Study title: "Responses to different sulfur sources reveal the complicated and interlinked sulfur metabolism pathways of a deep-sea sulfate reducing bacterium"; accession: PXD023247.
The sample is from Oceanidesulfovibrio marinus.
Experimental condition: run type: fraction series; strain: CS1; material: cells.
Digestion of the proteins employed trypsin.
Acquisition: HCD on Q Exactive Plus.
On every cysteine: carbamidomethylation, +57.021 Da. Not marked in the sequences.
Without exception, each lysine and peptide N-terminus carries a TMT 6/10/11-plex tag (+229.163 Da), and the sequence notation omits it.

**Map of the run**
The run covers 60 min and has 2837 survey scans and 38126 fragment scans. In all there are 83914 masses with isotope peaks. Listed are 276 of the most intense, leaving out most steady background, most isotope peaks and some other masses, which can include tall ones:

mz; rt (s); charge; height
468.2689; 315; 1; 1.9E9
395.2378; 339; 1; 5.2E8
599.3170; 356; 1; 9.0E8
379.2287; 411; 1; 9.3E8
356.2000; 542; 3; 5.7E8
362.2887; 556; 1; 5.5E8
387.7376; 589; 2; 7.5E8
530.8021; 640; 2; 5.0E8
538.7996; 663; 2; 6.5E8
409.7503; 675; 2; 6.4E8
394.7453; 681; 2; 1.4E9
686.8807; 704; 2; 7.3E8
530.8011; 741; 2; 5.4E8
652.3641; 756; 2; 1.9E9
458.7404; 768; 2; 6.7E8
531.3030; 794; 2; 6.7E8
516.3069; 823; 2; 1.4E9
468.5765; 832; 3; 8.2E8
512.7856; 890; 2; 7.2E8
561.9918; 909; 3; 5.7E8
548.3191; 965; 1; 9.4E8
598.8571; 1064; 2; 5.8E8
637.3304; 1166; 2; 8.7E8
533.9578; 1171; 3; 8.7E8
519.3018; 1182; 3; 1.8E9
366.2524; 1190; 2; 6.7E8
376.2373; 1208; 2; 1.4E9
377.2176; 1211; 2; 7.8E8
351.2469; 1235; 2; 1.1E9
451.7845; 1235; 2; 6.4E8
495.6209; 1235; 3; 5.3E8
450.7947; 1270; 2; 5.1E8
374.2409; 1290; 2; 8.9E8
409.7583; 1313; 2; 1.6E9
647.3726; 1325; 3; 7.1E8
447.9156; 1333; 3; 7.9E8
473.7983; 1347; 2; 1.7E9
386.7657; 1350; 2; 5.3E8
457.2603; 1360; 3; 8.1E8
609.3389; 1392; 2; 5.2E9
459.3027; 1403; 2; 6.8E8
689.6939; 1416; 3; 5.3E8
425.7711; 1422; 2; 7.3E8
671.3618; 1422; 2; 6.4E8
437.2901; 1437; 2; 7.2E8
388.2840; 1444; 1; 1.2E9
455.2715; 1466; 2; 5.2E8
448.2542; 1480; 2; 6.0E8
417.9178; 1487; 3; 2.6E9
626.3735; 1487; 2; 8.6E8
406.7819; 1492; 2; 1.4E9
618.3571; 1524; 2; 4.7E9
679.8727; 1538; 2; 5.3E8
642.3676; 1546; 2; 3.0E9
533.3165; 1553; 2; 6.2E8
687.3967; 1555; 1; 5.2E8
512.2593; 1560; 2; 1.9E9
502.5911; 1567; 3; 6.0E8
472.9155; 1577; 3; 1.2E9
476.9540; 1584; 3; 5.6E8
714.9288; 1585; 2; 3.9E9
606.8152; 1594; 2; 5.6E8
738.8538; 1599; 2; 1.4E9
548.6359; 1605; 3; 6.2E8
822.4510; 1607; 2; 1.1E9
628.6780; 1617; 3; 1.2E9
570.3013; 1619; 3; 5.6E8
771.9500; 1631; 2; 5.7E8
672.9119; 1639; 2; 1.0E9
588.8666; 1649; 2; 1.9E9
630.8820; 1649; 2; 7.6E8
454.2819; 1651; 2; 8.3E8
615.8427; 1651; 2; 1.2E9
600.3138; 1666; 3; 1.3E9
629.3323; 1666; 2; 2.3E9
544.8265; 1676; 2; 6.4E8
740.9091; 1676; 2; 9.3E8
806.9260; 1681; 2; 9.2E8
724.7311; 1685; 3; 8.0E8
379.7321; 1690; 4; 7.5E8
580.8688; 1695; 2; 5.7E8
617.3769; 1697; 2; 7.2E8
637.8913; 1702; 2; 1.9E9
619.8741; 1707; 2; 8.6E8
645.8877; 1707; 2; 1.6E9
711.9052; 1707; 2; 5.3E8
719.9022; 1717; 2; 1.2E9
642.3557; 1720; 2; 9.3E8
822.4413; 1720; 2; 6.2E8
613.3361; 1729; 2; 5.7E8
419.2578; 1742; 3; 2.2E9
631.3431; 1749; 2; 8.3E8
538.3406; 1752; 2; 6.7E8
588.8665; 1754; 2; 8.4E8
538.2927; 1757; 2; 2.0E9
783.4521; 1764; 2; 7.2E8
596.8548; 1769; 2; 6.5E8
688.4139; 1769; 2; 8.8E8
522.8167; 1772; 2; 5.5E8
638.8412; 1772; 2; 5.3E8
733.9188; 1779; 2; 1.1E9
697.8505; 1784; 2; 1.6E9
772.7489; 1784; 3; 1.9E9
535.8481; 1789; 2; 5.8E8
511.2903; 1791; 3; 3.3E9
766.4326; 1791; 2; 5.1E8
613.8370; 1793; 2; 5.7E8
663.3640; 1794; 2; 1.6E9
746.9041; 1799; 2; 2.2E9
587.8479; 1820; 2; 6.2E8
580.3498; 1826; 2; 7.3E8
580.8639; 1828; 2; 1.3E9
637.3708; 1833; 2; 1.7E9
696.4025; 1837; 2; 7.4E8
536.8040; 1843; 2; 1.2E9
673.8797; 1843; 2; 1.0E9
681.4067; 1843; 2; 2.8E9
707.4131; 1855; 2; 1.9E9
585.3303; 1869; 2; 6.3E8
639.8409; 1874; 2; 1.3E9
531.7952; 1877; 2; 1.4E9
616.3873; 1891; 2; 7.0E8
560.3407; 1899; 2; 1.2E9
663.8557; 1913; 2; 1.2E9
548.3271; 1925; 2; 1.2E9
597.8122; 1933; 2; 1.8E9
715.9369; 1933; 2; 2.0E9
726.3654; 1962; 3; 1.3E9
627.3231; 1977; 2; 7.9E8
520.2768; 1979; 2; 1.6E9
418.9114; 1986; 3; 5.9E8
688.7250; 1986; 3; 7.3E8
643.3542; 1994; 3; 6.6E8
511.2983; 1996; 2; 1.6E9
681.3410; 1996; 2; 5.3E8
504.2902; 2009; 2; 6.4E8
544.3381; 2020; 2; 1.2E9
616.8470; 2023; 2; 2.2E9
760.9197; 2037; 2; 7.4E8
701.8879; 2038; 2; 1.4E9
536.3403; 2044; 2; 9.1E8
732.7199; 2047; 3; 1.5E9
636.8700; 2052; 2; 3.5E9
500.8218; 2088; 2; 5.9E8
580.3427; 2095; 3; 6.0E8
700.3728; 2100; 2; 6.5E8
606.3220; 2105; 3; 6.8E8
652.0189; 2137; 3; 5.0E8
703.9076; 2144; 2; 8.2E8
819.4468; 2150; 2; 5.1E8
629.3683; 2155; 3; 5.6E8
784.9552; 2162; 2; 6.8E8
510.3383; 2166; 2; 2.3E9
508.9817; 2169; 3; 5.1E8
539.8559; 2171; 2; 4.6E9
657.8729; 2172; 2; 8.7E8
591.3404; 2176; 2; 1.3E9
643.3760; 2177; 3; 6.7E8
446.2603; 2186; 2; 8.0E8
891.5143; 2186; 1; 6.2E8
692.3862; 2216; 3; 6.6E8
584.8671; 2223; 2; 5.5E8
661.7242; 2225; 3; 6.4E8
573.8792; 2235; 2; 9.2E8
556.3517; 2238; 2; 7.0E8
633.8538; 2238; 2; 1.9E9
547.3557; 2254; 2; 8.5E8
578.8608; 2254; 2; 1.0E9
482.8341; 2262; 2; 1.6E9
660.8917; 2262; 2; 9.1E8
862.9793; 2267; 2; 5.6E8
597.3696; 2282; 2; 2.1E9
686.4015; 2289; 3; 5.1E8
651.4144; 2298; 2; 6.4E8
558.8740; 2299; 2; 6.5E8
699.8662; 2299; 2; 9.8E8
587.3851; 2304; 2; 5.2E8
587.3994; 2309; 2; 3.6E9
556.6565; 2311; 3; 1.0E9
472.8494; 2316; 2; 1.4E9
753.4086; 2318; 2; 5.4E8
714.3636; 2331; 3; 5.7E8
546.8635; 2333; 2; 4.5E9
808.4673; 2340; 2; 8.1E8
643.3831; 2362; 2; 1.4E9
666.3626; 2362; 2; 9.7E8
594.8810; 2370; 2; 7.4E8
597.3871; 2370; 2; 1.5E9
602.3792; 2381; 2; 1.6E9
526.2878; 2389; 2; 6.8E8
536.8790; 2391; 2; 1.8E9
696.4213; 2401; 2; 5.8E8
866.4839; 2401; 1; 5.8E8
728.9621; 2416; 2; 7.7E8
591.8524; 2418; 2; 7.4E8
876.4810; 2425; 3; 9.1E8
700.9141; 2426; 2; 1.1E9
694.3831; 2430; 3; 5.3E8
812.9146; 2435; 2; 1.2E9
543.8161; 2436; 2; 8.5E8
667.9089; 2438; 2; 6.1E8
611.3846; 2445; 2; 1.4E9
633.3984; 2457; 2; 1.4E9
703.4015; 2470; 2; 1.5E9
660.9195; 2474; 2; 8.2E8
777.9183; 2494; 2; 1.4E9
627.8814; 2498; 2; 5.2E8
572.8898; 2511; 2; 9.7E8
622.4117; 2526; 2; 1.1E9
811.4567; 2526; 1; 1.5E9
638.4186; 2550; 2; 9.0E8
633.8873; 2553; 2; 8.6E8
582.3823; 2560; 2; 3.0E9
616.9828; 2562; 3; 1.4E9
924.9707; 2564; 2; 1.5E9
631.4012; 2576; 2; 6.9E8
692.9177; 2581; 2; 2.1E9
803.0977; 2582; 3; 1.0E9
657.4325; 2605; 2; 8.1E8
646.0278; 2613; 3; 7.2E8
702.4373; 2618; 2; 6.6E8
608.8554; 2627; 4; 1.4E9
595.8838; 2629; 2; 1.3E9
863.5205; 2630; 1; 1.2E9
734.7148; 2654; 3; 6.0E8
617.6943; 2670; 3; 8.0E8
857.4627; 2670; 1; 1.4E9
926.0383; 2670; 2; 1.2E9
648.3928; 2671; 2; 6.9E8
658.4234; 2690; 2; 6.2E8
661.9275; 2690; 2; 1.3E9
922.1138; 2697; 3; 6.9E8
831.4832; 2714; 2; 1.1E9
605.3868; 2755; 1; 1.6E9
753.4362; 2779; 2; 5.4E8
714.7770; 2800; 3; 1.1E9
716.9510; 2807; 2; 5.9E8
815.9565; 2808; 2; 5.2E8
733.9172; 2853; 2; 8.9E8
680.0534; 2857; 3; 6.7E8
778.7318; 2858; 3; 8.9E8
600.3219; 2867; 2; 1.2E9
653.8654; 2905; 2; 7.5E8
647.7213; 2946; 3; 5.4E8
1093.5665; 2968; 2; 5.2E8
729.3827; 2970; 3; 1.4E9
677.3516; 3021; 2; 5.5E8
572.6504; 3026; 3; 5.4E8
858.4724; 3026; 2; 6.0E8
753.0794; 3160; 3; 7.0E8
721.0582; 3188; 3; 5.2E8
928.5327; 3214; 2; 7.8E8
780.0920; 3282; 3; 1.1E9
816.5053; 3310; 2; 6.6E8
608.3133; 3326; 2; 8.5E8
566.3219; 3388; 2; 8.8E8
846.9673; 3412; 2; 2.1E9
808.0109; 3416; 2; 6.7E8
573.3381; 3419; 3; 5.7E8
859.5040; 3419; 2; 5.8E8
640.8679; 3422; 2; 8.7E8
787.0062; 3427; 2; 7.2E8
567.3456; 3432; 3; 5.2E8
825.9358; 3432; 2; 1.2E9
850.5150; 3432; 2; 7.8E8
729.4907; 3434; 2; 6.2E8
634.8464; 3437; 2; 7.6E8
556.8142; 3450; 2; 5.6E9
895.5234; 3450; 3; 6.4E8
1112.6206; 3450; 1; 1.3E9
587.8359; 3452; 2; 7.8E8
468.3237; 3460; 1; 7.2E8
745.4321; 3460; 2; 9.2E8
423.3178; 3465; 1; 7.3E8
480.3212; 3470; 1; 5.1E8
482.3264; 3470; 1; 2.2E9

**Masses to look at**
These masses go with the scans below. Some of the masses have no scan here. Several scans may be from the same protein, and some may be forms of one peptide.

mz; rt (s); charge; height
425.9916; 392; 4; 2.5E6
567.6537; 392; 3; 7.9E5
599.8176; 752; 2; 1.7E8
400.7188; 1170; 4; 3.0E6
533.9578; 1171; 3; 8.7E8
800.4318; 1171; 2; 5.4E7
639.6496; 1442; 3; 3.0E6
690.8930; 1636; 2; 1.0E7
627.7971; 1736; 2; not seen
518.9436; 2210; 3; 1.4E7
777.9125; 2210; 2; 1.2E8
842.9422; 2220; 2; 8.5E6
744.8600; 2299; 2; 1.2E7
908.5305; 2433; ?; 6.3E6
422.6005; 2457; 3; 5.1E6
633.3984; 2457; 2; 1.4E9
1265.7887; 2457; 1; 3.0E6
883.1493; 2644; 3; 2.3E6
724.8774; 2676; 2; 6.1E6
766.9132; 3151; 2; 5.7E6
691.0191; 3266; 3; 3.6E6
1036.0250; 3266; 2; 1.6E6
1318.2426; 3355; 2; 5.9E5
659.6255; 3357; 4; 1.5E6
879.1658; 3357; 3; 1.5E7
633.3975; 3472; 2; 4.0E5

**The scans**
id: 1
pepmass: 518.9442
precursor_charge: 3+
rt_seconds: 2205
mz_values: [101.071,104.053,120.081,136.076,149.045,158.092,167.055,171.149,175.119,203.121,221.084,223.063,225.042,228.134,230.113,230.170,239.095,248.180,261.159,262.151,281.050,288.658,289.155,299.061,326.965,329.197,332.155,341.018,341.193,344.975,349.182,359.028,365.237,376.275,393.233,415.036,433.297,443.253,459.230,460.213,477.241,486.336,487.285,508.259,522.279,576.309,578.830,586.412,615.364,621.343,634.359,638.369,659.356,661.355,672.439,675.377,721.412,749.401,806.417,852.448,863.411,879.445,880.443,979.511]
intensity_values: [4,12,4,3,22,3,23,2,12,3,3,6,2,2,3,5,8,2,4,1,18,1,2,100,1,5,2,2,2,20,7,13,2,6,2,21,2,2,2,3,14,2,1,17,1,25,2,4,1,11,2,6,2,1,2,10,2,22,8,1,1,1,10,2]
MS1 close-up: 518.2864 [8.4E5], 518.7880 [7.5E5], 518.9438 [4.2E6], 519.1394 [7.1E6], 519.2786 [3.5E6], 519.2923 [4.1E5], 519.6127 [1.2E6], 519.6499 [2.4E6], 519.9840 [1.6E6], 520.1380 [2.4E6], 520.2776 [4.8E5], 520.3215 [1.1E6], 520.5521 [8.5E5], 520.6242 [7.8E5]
Likeliest peptide: YDLQMVVQSSR
Certainty: 0.99
From: Acyl-CoA dehydrogenase (E8L03_08910, A0ABX6NEM8)
Assigned peaks:
ion	m/z
immonium Q	101.071
immonium M	104.053
immonium Y	136.076
y1-NH3	158.092
y1	175.119
whole tag	230.170
y2	262.151
y5++	288.658
y3-NH3	332.155
y3	349.182
a1	365.237
b1	393.233
y4-H2O	459.230
y4-NH3	460.213
y4	477.241
b2	508.259
y5	576.309
b3	621.343
y6	675.377
a4	721.412
b4	749.401
y7	806.417
a5	852.448
b5-NH3	863.411
b5	880.443
b6	979.511

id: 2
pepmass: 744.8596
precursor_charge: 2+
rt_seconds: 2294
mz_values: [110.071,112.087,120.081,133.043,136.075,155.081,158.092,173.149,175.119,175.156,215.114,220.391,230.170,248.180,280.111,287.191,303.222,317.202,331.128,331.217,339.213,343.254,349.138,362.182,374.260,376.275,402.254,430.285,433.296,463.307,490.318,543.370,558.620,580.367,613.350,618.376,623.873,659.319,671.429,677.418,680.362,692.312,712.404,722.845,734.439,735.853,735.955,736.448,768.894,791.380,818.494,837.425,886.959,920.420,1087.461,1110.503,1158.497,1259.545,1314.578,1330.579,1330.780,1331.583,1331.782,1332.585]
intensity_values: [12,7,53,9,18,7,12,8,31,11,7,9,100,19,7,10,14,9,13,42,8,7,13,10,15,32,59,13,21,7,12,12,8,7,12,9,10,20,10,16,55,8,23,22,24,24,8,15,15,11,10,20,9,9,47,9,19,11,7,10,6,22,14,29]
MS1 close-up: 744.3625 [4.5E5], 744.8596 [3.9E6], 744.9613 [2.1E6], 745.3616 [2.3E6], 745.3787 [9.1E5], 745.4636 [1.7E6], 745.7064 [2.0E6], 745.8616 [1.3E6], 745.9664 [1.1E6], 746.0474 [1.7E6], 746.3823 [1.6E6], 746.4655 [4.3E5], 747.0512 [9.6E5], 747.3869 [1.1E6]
Likeliest peptide: not identified

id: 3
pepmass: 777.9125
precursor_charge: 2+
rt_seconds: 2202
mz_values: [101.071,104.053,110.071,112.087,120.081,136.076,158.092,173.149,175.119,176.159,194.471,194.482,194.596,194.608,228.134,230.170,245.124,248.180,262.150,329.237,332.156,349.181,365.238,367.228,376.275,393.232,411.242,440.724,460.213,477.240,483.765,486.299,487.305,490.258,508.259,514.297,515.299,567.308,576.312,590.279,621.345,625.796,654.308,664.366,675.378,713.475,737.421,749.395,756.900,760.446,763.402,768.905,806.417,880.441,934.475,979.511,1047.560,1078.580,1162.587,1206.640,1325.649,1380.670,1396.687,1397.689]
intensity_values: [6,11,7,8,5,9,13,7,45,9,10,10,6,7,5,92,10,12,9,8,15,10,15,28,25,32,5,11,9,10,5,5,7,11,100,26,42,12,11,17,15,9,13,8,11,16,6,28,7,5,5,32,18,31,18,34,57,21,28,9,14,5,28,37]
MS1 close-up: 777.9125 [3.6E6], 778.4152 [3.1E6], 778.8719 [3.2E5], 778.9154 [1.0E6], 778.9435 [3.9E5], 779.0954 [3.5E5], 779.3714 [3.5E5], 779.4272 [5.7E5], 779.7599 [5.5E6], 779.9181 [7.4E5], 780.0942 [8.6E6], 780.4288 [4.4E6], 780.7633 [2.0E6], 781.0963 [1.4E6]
Same neutral mass as scan 1, in a different charge state and at about the same time. Shared peaks include that scan's b6, y1, y2, y3, y4, y5, y6 and y7.
Likeliest peptide: YDLQMVVQSSR
Certainty: 0.99
From: Acyl-CoA dehydrogenase (E8L03_08910, A0ABX6NEM8)
Assigned peaks:
ion	m/z
immonium Q	101.071
immonium M	104.053
immonium R-NH3	112.087
immonium Y	136.076
y1-NH3	158.092
y1	175.119
internal VQ	228.134
whole tag	230.170
y2-NH3	245.124
y2	262.150
y3-NH3	332.156
y3	349.181
a1	365.238
b1	393.232
y4-NH3	460.213
y4	477.240
b2	508.259
y5	576.312
b3	621.345
y6	675.378
b4	749.395
p-H2O++	768.905
y7	806.417
b5	880.441
y8	934.475
b6	979.511
y9	1047.560
b7	1078.580
y10	1162.587
b8	1206.640

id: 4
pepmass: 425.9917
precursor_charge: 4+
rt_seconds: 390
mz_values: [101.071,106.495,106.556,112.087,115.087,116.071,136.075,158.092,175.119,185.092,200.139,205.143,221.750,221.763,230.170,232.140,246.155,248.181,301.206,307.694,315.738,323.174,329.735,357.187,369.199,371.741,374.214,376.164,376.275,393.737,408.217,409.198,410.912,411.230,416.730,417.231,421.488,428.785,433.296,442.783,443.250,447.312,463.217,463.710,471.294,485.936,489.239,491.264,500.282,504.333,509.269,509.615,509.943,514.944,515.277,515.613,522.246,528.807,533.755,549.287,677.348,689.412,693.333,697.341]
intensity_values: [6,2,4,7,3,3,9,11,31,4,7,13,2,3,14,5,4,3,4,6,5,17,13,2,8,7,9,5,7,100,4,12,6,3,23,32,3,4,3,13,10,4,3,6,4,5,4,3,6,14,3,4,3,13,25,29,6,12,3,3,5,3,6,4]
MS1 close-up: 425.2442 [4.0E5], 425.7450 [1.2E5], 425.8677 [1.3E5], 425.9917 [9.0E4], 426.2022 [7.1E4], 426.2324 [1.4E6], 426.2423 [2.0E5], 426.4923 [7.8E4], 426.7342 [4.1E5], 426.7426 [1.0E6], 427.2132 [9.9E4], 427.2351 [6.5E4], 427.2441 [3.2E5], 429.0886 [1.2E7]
Likeliest peptide: AKPEGDRDQAR
Certainty: 0.99
From: Acyl-CoA dehydrogenase (E8L03_08910, A0ABX6NEM8)
Assigned peaks:
ion	m/z
immonium Q	101.071
immonium R-NH3	112.087
y1-NH3	158.092
y1	175.119
whole tag	230.170
y2	246.155
b1	301.206
y5++	323.174
b2++	329.735
y3-NH3	357.187
y3	374.214
y7++	409.198
p-H2O++++	421.488
b4++	442.783
b8+++	443.250
b5++	471.294
b9+++	485.936
y4	489.239
b10+++	509.615
y9++	522.246
b6++	528.807

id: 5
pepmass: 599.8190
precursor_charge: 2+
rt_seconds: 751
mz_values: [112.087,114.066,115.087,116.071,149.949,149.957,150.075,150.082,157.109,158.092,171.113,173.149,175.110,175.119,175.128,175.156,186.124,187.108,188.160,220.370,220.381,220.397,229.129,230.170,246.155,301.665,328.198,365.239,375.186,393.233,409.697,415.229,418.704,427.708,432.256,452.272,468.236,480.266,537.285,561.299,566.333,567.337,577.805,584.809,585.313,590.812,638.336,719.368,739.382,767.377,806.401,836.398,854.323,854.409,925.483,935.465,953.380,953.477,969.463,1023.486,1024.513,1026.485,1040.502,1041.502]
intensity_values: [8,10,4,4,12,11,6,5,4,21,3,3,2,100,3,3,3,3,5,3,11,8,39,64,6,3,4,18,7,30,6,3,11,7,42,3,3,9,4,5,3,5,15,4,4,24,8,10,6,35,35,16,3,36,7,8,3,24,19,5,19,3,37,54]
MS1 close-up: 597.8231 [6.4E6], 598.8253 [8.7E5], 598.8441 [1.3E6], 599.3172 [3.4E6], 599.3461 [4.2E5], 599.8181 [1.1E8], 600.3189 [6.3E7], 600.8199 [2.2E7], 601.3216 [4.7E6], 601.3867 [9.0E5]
Likeliest peptide: YSGTESVAR
Certainty: 0.99
From: Phosphoglucosamine mutase (glmM, A0ABX6NFN6)
Assigned peaks:
ion	m/z
immonium R-NH3	112.087
y1-H2O	157.109
y1-NH3	158.092
internal VA	171.113
y1	175.119
internal SV	187.108
y2-NH3	229.129
whole tag	230.170
y2	246.155
y3-NH3	328.198
a1	365.239
b1	393.233
y4-NH3	415.229
y4	432.256
a2	452.272
b2	480.266
b3	537.285
y5	561.299
p-H2O++	590.812
b4	638.336
y7	719.368
a5	739.382
b5	767.377
y8	806.401
b6-H2O	836.398
b6	854.409
a7	925.483
b7-H2O	935.465
b7	953.477
b8	1024.513

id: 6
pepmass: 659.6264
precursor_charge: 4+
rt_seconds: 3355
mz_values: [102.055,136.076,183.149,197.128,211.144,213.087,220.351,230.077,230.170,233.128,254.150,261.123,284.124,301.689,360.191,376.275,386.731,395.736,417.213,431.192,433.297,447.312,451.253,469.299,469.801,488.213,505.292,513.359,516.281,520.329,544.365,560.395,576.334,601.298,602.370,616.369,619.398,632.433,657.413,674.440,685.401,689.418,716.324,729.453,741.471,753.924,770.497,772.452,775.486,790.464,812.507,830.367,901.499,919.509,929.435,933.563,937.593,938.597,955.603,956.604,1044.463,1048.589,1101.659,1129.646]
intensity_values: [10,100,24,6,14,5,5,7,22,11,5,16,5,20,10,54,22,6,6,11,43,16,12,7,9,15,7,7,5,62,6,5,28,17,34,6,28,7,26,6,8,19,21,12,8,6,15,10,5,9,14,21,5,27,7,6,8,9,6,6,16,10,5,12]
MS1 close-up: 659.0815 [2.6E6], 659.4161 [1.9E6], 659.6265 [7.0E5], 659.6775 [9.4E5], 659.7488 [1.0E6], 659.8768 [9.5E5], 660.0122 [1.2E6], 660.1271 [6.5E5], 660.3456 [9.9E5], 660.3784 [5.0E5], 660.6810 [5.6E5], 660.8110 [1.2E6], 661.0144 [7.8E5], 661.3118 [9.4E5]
Likeliest peptide: GAFALTEPLPYVGVDTGVVSGK
Certainty: 0.99
From: Acyl-CoA dehydrogenase (E8L03_08910, A0ABX6NEM8)
Assigned peaks:
ion	m/z
immonium E	102.055
immonium Y	136.076
internal PL-CO	183.149
internal PL	211.144
whole tag	230.170
internal PY-CO	233.128
internal PY	261.123
y4-NH3++	301.689
internal PYV	360.191
y1	376.275
internal PYVG	417.213
y2	433.297
b3	505.292
internal PYVGV	516.281
y3	520.329
b4	576.334
y4-NH3	602.370
y4	619.398
b5	689.418
y13++	753.924
b6-H2O	772.452
y6	775.486
b6	790.464
b7-H2O	901.499
b7	919.509
b9	1129.646

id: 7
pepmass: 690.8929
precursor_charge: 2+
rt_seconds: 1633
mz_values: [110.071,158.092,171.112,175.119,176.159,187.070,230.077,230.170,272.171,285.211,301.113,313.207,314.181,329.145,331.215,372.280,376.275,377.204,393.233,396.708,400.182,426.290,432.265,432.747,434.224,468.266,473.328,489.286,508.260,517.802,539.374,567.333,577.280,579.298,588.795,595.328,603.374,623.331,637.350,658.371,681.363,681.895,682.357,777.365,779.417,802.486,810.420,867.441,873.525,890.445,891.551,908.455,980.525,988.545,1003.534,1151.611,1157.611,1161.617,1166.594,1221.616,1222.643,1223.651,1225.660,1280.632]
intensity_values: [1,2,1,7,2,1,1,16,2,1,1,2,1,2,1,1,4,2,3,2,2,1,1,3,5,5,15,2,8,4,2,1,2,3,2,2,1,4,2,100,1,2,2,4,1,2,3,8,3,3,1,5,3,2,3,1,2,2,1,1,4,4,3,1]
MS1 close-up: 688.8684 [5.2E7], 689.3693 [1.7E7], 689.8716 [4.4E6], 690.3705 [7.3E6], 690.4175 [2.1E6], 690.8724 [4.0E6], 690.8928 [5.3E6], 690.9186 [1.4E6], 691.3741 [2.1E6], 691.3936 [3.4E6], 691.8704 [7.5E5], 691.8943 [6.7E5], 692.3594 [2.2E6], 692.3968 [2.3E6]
Likeliest peptide: YDALSEPK
Certainty: 0.99
From: Phosphodiesterase (DQK91_10840, A0A6P1ZFY0)
Assigned peaks:
ion	m/z
whole tag	230.170
y1	376.275
b1	393.233
y2	473.328
b2	508.260
b3	579.298
b5	779.417
y5	802.486
y6	873.525
b6-H2O	890.445
b6	908.455
y7	988.545

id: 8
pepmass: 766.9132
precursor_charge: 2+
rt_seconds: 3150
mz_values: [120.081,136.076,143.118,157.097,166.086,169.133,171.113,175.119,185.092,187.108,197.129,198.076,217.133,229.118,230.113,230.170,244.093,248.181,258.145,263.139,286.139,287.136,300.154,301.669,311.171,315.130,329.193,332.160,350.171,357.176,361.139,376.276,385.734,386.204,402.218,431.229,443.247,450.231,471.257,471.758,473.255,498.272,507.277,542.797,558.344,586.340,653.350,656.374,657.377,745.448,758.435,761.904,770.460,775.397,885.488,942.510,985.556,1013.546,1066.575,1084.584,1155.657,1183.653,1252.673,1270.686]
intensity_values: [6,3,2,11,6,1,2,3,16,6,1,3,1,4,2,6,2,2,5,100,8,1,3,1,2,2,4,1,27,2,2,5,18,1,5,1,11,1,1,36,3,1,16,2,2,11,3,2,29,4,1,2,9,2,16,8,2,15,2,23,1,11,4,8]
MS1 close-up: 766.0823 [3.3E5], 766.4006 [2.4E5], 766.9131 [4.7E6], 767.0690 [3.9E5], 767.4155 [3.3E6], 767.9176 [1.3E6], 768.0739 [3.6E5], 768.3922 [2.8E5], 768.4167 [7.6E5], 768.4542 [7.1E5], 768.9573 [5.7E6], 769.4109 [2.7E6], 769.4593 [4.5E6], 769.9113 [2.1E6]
Likeliest peptide: GDALALDGAAVSPF
Certainty: 0.99
From: Bacteriophage CI repressor (E8L03_17960, A0ABX6NJC8)
Assigned peaks:
ion	m/z
immonium F	120.081
internal AV-CO	143.118
internal SP-CO	157.097
y1	166.086
internal AV	171.113
internal SP	185.092
internal VS	187.108
internal LD	229.118
whole tag	230.170
internal DGA	244.093
internal AVS	258.145
y2	263.139
internal LDG	286.139
internal DAL	300.154
internal DGAA	315.130
y3-H2O	332.160
y3	350.171
internal ALDG	357.176
b2	402.218
y4-H2O	431.229
b3	473.255
a4	558.344
b4	586.340
b5	657.377
b6	770.460
b7	885.488
b8	942.510
a9	985.556
b9	1013.546
b10-H2O	1066.575
b10	1084.584
a11	1155.657
b11	1183.653
b12-H2O	1252.673
b12	1270.686

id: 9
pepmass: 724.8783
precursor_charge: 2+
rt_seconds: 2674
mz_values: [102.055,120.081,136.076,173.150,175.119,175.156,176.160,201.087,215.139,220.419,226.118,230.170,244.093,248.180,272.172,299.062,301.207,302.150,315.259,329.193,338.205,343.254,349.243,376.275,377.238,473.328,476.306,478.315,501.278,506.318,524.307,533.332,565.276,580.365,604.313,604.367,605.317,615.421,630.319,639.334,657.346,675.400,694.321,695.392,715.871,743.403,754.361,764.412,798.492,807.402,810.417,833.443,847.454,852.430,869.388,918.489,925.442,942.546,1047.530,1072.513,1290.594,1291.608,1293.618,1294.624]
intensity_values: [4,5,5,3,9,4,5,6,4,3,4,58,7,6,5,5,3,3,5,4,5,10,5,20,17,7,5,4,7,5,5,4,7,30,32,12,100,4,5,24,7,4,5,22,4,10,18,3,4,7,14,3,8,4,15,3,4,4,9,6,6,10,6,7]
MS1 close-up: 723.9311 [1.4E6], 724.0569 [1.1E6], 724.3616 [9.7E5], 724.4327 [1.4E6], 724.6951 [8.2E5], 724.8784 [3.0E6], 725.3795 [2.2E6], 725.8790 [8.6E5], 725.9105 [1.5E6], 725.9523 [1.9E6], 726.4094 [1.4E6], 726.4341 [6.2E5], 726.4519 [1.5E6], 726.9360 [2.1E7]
Likeliest peptide: FFDN(deam)DGFK
Certainty: 0.99
From: Phosphoglucosamine mutase (glmM, A0ABX6NFN6)
Assigned peaks:
ion	m/z
immonium F	120.081
whole tag	230.170
a1	349.243
y1	376.275
b1	377.238
y2-NH3	506.318
b2	524.307
y3	580.365
b3	639.334
y4	695.392
p-H2O++	715.871
b4	754.361
y5	810.417
b5	869.388
y6	925.442
y7	1072.513

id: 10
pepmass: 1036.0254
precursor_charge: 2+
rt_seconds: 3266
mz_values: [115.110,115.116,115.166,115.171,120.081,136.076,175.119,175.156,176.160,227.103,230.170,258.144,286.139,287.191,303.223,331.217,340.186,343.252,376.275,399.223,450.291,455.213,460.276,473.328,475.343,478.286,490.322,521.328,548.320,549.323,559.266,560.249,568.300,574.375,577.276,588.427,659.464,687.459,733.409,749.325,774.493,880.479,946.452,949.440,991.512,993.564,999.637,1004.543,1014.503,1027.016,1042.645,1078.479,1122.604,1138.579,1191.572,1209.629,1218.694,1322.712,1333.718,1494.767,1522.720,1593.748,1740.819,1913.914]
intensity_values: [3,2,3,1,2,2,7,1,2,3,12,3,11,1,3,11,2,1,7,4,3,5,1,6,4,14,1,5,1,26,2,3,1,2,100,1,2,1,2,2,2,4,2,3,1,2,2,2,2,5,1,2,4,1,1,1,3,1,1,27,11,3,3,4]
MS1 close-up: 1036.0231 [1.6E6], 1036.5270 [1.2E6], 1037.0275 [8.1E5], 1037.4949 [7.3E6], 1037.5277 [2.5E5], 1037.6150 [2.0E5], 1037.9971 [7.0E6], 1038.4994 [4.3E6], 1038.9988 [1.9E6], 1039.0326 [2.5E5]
Likeliest peptide: TFAPSFLESLGDPSSMR
Certainty: 0.99
From: Bacteriophage CI repressor (E8L03_17960, A0ABX6NJC8)
Assigned peaks:
ion	m/z
immonium F	120.081
y1	175.119
whole tag	230.170
internal SLG	258.144
internal LGD	286.139
a1	303.223
b1	331.217
a2	450.291
b2-H2O	460.276
b2	478.286
a3	521.328
b3	549.323
y5-H2O	559.266
y5-NH3	560.249
y5	577.276
b5	733.409
y7	749.325
b6	880.479
y9	949.440
b7	993.564
p-H2O++	1027.016
y10	1078.479
b8	1122.604
y11	1191.572
b9	1209.629
b10	1322.712
b12	1494.767
y14	1522.720
y15	1593.748
y16	1740.819

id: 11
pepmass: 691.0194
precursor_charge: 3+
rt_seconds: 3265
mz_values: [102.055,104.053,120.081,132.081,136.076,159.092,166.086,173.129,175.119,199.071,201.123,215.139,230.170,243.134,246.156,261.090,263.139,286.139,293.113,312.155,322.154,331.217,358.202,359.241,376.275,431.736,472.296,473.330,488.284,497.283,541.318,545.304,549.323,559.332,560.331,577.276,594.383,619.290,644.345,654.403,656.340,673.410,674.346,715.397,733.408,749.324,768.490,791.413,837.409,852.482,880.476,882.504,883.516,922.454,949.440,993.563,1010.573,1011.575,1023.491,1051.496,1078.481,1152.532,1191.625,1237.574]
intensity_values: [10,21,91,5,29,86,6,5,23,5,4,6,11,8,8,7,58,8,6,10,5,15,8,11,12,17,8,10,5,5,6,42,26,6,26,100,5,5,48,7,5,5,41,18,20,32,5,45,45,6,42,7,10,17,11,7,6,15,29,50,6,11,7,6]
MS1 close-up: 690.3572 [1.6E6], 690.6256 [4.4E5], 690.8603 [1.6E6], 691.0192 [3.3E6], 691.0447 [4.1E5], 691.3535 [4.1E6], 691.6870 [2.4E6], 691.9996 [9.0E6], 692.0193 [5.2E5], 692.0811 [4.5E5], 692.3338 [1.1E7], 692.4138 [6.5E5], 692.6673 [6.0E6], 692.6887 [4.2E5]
Same neutral mass as scan 10, in a different charge state and at about the same time. The peaks in common include scan 10's b5, b6, b7, y1, y5, y7, y9 and y10.
Likeliest peptide: TFAPSFLESLGDPSSMR
Certainty: 0.99
From: Bacteriophage CI repressor (E8L03_17960, A0ABX6NJC8)
Assigned peaks:
ion	m/z
immonium E	102.055
immonium M	104.053
immonium F	120.081
y1	175.119
whole tag	230.170
internal LGD	286.139
b1	331.217
b3	549.323
y5	577.276
b5-H2O	715.397
b5	733.408
y7	749.324
a6	852.482
b6	880.476
y9	949.440
b7	993.563
y10	1078.481
b9-H2O	1191.625

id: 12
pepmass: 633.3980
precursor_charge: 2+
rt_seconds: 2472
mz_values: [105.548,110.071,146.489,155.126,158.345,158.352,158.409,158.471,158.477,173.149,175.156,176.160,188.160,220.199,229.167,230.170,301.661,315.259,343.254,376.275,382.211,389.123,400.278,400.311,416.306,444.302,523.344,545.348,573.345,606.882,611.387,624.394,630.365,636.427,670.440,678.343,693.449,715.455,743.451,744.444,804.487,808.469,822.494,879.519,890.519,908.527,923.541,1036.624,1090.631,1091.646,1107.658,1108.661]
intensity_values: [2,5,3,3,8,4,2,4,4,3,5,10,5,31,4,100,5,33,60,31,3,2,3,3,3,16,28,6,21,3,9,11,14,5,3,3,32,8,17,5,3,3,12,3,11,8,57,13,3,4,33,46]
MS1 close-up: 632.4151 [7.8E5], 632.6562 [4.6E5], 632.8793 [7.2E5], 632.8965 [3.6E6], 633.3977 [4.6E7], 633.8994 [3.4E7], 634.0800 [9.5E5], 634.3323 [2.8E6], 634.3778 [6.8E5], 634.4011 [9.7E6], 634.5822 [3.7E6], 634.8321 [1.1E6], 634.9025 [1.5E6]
Likeliest peptide: ITEGIFK
Certainty: 0.99
From: Small ribosomal subunit protein bS6 (rpsF, A0A6P1ZKC4)
Assigned peaks:
ion	m/z
whole tag	230.170
a1	315.259
b1	343.254
y1	376.275
a2	416.306
b2	444.302
y2	523.344
a3	545.348
b3	573.345
p-H2O++	624.394
b4	630.365
y3	636.427
y4	693.449
a5	715.455
b5	743.451
y5-H2O	804.487
y5	822.494
b6	890.519
y6	923.541

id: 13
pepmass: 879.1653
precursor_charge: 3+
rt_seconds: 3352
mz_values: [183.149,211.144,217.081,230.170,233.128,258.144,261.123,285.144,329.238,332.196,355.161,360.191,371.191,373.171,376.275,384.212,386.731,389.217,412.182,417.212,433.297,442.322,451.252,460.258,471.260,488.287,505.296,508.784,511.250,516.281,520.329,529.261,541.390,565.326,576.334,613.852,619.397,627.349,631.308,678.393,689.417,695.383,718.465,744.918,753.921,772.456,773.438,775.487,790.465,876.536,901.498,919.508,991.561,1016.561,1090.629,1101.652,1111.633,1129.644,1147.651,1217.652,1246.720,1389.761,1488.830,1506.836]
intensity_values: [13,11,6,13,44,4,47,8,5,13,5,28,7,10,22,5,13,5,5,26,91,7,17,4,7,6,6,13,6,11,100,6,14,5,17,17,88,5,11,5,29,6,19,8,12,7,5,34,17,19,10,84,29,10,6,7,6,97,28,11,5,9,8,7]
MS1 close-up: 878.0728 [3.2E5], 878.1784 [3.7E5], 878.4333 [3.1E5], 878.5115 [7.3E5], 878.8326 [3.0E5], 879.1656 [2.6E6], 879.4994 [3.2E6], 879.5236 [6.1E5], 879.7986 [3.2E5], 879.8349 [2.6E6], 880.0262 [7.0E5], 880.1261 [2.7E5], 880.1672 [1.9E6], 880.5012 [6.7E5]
Same neutral mass as scan 6, at another charge and at about the same time. Shared peaks include that scan's b7, b9, y1, y2, y3, y4, y6 and y13++.
Likeliest peptide: GAFALTEPLPYVGVDTGVVSGK
Certainty: 0.99
From: Acyl-CoA dehydrogenase (E8L03_08910, A0ABX6NEM8)
Assigned peaks:
ion	m/z
internal PL-CO	183.149
internal PL	211.144
internal DT	217.081
whole tag	230.170
internal PY-CO	233.128
internal TGV	258.144
internal PY	261.123
internal FAL	332.196
internal PYV	360.191
internal VGVD	371.191
internal GVDT	373.171
y1	376.275
internal PYVG	417.212
y2	433.297
internal PLPY	471.260
b3	505.296
internal PYVGV	516.281
y3	520.329
y10-H2O++	565.326
b4	576.334
y4	619.397
internal PLPYVG	627.349
internal PYVGVD	631.308
b5	689.417
y5	718.465
y13-H2O++	744.918
y13++	753.921
b6-H2O	772.456
y6	775.487
b6	790.465
y7	876.536
b7-H2O	901.498
b7	919.508
y8	991.561
b8	1016.561
y9	1090.629
a9	1101.652
b9-H2O	1111.633
b9	1129.644
y10	1147.651
y11	1246.720
b11	1389.761
b12	1488.830
y13	1506.836

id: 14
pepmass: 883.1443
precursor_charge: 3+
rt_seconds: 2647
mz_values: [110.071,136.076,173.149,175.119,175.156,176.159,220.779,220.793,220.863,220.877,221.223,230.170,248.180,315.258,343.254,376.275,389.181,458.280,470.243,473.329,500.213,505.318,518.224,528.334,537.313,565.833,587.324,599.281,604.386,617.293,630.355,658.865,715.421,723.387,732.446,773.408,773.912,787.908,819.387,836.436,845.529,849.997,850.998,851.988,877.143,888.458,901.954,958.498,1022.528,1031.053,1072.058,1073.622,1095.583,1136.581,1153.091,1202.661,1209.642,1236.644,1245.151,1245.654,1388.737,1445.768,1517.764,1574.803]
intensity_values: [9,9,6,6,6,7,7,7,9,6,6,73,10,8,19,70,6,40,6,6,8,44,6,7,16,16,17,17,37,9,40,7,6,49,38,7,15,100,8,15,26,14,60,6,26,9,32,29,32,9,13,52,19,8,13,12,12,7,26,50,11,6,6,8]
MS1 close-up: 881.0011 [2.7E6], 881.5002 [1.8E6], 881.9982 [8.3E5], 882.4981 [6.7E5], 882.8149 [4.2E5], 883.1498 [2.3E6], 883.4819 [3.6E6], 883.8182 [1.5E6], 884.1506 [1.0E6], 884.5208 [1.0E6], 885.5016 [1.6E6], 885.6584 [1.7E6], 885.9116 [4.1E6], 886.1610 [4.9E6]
Likeliest peptide: IDEWKEGEEPMLQVEK
Certainty: 0.99
From: Acyl-CoA dehydrogenase (E8L03_08910, A0ABX6NEM8)
Assigned peaks:
ion	m/z
whole tag	230.170
a1	315.258
b1	343.254
y1	376.275
b2	458.280
internal PMLQ	470.243
y2	505.318
y7++	537.313
b5++	565.833
b3	587.324
y3	604.386
b6++	630.355
b7++	658.865
y4-NH3	715.421
b8++	723.387
y4	732.446
b4	773.408
b9++	787.908
b10++	836.436
y5	845.529
p-H2O+++	877.143
b11++	901.954
b12++	958.498
b13++	1022.528
y13++	1031.053
b14++	1072.058
y7	1073.622
y14++	1095.583
b15++	1136.581
y15++	1153.091
y8	1202.661
y10	1388.737
b8	1445.768
y11	1517.764
b9	1574.803

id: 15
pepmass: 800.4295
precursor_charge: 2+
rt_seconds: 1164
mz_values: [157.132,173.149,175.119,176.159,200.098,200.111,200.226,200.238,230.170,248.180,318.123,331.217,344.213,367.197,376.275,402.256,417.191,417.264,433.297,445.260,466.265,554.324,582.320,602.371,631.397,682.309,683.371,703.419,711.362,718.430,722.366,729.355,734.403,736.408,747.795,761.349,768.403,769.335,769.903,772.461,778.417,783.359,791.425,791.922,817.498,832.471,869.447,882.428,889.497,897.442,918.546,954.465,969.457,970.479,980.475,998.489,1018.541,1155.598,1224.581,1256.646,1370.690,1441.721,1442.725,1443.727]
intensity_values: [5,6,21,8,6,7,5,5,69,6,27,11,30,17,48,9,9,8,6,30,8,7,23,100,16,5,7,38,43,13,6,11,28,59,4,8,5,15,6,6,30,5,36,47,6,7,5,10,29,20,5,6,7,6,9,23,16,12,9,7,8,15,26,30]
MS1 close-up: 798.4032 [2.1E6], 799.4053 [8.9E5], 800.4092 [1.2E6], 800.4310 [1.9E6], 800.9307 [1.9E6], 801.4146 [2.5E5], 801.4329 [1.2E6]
Likeliest peptide: NTHEWTPEK
Certainty: 0.99
From: Acyl-CoA dehydrogenase (E8L03_08910, A0ABX6NEM8)
Assigned peaks:
ion	m/z
whole tag	230.170
b1	344.213
y1	376.275
a2	417.264
b2	445.260
a3	554.324
b3	582.320
y3	602.371
a4	683.371
y4	703.419
b4	711.362
p-H2O++	791.425
p-NH3++	791.922
a5	869.447
y5	889.497
b5	897.442
b6-H2O	980.475
b6	998.489
y6	1018.541
y7	1155.598
b8	1224.581
y8	1256.646

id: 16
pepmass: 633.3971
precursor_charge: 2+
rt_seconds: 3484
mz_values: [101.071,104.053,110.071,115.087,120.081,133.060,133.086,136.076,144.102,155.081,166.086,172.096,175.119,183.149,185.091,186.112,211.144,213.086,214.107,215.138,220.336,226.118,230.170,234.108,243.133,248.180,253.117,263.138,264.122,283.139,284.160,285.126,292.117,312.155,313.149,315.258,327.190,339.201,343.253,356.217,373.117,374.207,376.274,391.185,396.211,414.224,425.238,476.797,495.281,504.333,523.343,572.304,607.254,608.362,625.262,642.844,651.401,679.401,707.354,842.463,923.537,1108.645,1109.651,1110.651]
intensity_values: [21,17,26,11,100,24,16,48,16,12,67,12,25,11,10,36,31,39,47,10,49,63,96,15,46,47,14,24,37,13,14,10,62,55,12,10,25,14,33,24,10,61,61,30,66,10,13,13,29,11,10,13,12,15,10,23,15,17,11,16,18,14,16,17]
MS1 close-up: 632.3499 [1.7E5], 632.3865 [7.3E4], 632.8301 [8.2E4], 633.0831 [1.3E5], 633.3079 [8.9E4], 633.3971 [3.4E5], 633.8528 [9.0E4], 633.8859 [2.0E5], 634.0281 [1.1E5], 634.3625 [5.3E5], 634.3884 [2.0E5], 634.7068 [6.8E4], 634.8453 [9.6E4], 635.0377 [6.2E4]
Same precursor as scan 12, but 17 min later. Shared peaks include scan 12's b1, y1, y2 and y6.
Likeliest peptide: ITEGIFK
Certainty: 0.90
From: Small ribosomal subunit protein bS6 (rpsF, A0A6P1ZKC4)
Assigned peaks:
ion	m/z
immonium F	120.081
whole tag	230.170
a1	315.258
b1	343.253
y1	376.274
y2	523.343
y6	923.537

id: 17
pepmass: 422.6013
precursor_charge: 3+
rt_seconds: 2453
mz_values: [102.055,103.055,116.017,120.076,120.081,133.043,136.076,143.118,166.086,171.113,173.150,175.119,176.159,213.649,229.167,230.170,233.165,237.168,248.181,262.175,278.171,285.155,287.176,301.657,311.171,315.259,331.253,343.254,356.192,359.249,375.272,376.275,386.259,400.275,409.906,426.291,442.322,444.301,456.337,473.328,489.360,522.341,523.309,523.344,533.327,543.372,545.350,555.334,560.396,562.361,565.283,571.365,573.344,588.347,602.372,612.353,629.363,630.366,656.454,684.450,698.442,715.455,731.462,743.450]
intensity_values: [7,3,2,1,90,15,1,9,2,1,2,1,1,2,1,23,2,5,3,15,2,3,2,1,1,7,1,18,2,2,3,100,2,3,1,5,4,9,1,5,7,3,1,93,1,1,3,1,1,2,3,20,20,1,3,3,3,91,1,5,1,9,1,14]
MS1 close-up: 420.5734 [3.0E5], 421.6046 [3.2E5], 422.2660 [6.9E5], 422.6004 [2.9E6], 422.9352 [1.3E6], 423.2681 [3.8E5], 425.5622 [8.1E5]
Same neutral mass as scan 12, in a different charge state and at about the same time. Shared peaks include scan 12's b1, b2, b3, b4, b5, y1 and y2.
Likeliest peptide: ITEGIFK
Certainty: 0.99
From: Small ribosomal subunit protein bS6 (rpsF, A0A6P1ZKC4)
Assigned peaks:
ion	m/z
immonium E	102.055
immonium F	120.081
internal GI-CO	143.118
internal GI	171.113
whole tag	230.170
y2++	262.175
a1	315.259
b1	343.254
y1-NH3	359.249
y1	376.275
b2-H2O	426.291
b2	444.301
y2	523.344
a3	545.350
b3-H2O	555.334
b3	573.344
a4	602.372
b4-H2O	612.353
b4	630.366
a5	715.455
b5	743.450

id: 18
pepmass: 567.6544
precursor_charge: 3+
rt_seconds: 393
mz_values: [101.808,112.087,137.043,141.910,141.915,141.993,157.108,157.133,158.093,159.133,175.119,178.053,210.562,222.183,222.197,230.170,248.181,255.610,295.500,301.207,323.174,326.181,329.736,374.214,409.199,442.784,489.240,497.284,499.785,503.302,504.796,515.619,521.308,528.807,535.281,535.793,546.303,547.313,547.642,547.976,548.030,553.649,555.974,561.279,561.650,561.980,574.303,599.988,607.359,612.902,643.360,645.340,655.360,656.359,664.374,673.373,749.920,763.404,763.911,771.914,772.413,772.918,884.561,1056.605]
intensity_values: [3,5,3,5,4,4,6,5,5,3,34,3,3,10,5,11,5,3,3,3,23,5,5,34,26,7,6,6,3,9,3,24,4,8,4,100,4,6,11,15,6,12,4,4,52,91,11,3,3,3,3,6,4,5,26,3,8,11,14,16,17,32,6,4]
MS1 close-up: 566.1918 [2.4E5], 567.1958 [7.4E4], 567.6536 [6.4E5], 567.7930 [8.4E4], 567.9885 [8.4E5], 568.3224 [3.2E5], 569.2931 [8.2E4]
Same neutral mass as scan 4, at another charge and at about the same time. The peaks in common include scan 4's b2++, b4++, b6++, y1, y3, y4, y5++ and y7++.
Likeliest peptide: AKPEGDRDQAR
Certainty: 0.99
From: Acyl-CoA dehydrogenase (E8L03_08910, A0ABX6NEM8)
Assigned peaks:
ion	m/z
immonium R-NH3	112.087
y1-H2O	157.108
y1-NH3	158.093
y1	175.119
whole tag	230.170
b1	301.207
y5++	323.174
b2++	329.736
y3	374.214
y7++	409.199
b4++	442.784
y4	489.240
b6++	528.807
p-H2O+++	561.650
p-NH3+++	561.980
y5	645.340
b8-H2O++	655.360
b8++	664.374
b10++	763.911
b4	884.561
b6	1056.605

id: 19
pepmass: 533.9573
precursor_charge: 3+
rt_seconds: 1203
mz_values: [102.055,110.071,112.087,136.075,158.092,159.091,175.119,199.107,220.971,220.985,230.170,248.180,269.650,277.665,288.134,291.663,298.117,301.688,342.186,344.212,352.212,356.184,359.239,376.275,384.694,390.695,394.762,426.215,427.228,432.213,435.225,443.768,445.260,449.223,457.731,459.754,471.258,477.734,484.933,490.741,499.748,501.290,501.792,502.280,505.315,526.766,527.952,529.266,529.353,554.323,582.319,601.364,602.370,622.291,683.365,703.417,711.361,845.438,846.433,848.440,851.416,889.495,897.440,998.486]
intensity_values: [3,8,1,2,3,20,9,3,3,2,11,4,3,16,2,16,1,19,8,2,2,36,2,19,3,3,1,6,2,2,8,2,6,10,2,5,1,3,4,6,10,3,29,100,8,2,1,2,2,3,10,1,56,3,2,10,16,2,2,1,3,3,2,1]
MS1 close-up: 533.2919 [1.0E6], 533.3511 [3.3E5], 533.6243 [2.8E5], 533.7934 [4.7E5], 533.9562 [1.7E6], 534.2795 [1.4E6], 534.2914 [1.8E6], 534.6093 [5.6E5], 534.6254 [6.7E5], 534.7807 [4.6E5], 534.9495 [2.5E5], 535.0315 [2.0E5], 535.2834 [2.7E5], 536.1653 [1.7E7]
Same neutral mass as scan 15, in a different charge state. Recurring here: scan 15's b3, b4, b5, b6, y1, y3, y4 and y5.
Likeliest peptide: NTHEWTPEK
Certainty: 0.99
From: Acyl-CoA dehydrogenase (E8L03_08910, A0ABX6NEM8)
Assigned peaks:
ion	m/z
immonium E	102.055
immonium H	110.071
immonium W	159.091
internal TP	199.107
whole tag	230.170
internal WT	288.134
b3++	291.663
y3++	301.688
b1	344.212
y4++	352.212
b4++	356.184
y1	376.275
b2	445.260
b5++	449.223
b6-H2O++	490.741
b6++	499.748
y2	505.315
p-H2O+++	527.952
a3	554.323
b3	582.319
y3	602.370
a4	683.365
y4	703.417
b4	711.361
y5	889.495
b5	897.440
b6	998.486

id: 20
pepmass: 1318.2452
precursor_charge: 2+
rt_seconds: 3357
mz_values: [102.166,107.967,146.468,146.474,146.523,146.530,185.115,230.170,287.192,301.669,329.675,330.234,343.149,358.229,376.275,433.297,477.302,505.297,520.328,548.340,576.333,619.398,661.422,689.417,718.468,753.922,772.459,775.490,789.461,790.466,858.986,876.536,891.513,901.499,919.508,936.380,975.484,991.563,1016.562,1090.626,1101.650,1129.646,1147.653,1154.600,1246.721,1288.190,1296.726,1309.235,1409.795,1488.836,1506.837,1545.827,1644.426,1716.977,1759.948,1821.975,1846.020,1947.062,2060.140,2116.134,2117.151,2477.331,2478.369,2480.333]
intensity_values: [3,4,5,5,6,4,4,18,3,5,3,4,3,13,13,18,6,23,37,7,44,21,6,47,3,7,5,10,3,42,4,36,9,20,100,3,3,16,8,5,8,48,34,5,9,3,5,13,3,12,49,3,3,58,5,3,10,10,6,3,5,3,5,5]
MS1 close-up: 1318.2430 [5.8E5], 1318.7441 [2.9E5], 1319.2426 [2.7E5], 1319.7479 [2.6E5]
The same neutral mass as scan 6, in a different charge state and at about the same time. Recurring here: scan 6's b7, b9, y1, y2, y3, y4, y6 and y13++.
Likeliest peptide: GAFALTEPLPYVGVDTGVVSGK
Certainty: 0.99
From: Acyl-CoA dehydrogenase (E8L03_08910, A0ABX6NEM8)
Assigned peaks:
ion	m/z
whole tag	230.170
b1	287.192
a2	330.234
b2	358.229
y1	376.275
y2	433.297
a3	477.302
b3	505.297
y3	520.328
a4	548.340
b4	576.333
y4	619.398
a5	661.422
b5	689.417
y5	718.468
y13++	753.922
b6-H2O	772.459
y6	775.490
b6	790.466
y15++	858.986
y7	876.536
a7	891.513
b7-H2O	901.499
b7	919.508
y8	991.563
b8	1016.562
y9	1090.626
a9	1101.650
b9	1129.646
y10	1147.653
y11	1246.721
p-H2O++	1309.235
y12	1409.795
b12	1488.836
y13	1506.837
y15	1716.977
b15	1759.948
y16	1846.020
y17	1947.062
y18	2060.140

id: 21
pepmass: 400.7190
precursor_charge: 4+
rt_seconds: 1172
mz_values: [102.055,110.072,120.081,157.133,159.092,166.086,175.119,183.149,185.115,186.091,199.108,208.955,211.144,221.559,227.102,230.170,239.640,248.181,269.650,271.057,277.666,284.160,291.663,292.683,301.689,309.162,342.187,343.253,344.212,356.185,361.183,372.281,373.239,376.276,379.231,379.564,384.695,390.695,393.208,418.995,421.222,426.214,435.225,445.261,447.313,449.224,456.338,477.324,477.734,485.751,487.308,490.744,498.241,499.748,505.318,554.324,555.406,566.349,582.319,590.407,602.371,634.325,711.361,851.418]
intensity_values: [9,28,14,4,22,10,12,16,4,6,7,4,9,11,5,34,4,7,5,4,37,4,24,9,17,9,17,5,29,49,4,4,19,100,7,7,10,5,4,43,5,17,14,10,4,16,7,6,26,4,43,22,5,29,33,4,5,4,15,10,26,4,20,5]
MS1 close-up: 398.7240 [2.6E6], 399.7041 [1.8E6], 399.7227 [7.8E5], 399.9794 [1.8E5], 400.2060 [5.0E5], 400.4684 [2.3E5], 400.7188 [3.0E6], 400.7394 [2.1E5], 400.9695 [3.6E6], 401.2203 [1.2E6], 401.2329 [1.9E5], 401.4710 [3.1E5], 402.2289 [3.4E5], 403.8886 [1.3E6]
The same neutral mass as scan 15, in a different charge state and at about the same time. Shared peaks include that scan's b1, b2, b3, b4, y1 and y3.
Likeliest peptide: NTHEWTPEK
Certainty: 0.99
From: Acyl-CoA dehydrogenase (E8L03_08910, A0ABX6NEM8)
Assigned peaks:
ion	m/z
immonium E	102.055
immonium H	110.072
immonium W	159.092
internal TP	199.108
internal PE	227.102
whole tag	230.170
b3++	291.663
y3-H2O++	292.683
y3++	301.689
b1	344.212
b4++	356.185
y1	376.276
b2	445.261
b5++	449.224
y2-H2O	487.308
b6-H2O++	490.744
b6++	499.748
y2	505.318
a3	554.324
b3	582.319
y3	602.371
b4	711.361

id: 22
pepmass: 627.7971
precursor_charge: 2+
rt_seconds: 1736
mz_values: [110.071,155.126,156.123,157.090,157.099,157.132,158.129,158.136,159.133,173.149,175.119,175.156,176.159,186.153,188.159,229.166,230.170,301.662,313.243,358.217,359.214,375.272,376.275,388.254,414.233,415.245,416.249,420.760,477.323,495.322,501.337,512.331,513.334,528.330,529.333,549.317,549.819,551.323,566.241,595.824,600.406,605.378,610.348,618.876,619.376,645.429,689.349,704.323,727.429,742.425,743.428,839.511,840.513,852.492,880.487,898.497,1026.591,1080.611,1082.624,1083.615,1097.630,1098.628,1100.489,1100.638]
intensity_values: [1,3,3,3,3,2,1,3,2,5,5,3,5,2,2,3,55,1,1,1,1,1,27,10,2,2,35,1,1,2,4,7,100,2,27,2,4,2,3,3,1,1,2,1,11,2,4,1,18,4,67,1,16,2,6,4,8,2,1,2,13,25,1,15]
Likeliest peptide: no reliable match

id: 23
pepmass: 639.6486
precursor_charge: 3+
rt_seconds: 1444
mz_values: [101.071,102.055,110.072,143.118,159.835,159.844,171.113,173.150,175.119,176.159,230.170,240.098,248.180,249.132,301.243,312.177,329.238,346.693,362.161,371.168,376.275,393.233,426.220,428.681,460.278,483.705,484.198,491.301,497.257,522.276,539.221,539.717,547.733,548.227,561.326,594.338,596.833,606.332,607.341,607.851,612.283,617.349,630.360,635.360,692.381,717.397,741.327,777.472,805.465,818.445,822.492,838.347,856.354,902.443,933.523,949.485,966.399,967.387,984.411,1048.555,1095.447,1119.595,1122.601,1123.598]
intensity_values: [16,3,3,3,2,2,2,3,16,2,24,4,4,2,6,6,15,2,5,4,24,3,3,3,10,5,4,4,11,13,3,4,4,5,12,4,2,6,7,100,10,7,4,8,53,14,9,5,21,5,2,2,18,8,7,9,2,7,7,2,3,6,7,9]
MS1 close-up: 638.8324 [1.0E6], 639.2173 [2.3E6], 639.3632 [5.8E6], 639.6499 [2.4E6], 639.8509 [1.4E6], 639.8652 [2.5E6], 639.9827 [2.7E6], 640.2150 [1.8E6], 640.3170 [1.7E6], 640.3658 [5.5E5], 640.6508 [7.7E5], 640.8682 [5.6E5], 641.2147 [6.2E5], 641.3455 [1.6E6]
Likeliest peptide: YELGLQQN(deam)EDANHR
Certainty: 0.99
From: Acyl-CoA dehydrogenase (E8L03_08910, A0ABX6NEM8)
Assigned peaks:
ion	m/z
immonium Q	101.071
immonium E	102.055
immonium H	110.072
internal LG-CO	143.118
internal LG	171.113
y1	175.119
whole tag	230.170
y4++	249.132
y2	312.177
y6-H2O++	362.161
y6++	371.168
b1	393.233
y3	426.220
y7++	428.681
y8-H2O++	483.705
y8-NH3++	484.198
y4	497.257
b2	522.276
y9-H2O++	547.733
y9-NH3++	548.227
y5	612.283
b3-H2O	617.349
b3	635.360
b4	692.381
y6	741.327
a5	777.472
b5	805.465
y7-H2O	838.347
y7	856.354
b6	933.523
y8-H2O	966.399
y8-NH3	967.387
y8	984.411
y9-NH3	1095.447

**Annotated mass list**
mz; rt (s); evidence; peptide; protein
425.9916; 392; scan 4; AKPEGDRDQAR; Acyl-CoA dehydrogenase (A0ABX6NEM8)
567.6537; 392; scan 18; AKPEGDRDQAR; Acyl-CoA dehydrogenase (A0ABX6NEM8)
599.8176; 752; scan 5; YSGTESVAR; glmM
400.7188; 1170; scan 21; NTHEWTPEK; Acyl-CoA dehydrogenase (A0ABX6NEM8)
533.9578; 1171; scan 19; NTHEWTPEK; Acyl-CoA dehydrogenase (A0ABX6NEM8)
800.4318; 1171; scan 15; NTHEWTPEK; Acyl-CoA dehydrogenase (A0ABX6NEM8)
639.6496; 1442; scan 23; YELGLQQN(deam)EDANHR; Acyl-CoA dehydrogenase (A0ABX6NEM8)
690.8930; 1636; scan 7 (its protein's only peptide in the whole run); YDALSEPK; Phosphodiesterase (A0A6P1ZFY0) (rests on one peptide)
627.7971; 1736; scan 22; unassigned; -
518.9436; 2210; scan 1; YDLQMVVQSSR; Acyl-CoA dehydrogenase (A0ABX6NEM8)
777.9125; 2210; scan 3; YDLQMVVQSSR; Acyl-CoA dehydrogenase (A0ABX6NEM8)
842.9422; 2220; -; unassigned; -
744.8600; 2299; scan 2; unassigned; -
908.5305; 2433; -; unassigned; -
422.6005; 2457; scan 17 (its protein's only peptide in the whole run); ITEGIFK; rpsF (rests on one peptide)
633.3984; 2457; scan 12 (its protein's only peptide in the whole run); ITEGIFK; rpsF (rests on one peptide)
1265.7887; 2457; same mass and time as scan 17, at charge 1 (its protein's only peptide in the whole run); ITEGIFK; rpsF (rests on one peptide)
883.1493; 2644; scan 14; IDEWKEGEEPMLQVEK; Acyl-CoA dehydrogenase (A0ABX6NEM8)
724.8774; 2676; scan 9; FFDN(deam)DGFK; glmM
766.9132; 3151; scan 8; GDALALDGAAVSPF; Bacteriophage CI repressor (A0ABX6NJC8)
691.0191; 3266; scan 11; TFAPSFLESLGDPSSMR; Bacteriophage CI repressor (A0ABX6NJC8)
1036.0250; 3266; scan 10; TFAPSFLESLGDPSSMR; Bacteriophage CI repressor (A0ABX6NJC8)
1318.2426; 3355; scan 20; GAFALTEPLPYVGVDTGVVSGK; Acyl-CoA dehydrogenase (A0ABX6NEM8)
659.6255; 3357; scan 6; GAFALTEPLPYVGVDTGVVSGK; Acyl-CoA dehydrogenase (A0ABX6NEM8)
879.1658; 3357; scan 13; GAFALTEPLPYVGVDTGVVSGK; Acyl-CoA dehydrogenase (A0ABX6NEM8)
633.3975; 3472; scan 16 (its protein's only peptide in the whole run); ITEGIFK; rpsF (rests on one peptide)

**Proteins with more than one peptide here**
- Scans 1, 3, 4, 6, 13, 14, 15, 18, 19, 20, 21 and 23: 6 peptides of Acyl-CoA dehydrogenase (E8L03_08910, A0ABX6NEM8). These scans cover residues 23-33, 50-58, 149-170, 173-188, 326-339 and 405-415 of its 700 residues.
- Scans 5 and 9: 2 peptides of Phosphoglucosamine mutase (glmM, A0ABX6NFN6). These scans cover residues 113-120 and 415-423 of its 450 residues.
- Scans 8, 10 and 11: 2 peptides of Bacteriophage CI repressor (E8L03_17960, A0ABX6NJC8). These scans cover residues 143-173 of its 259 residues.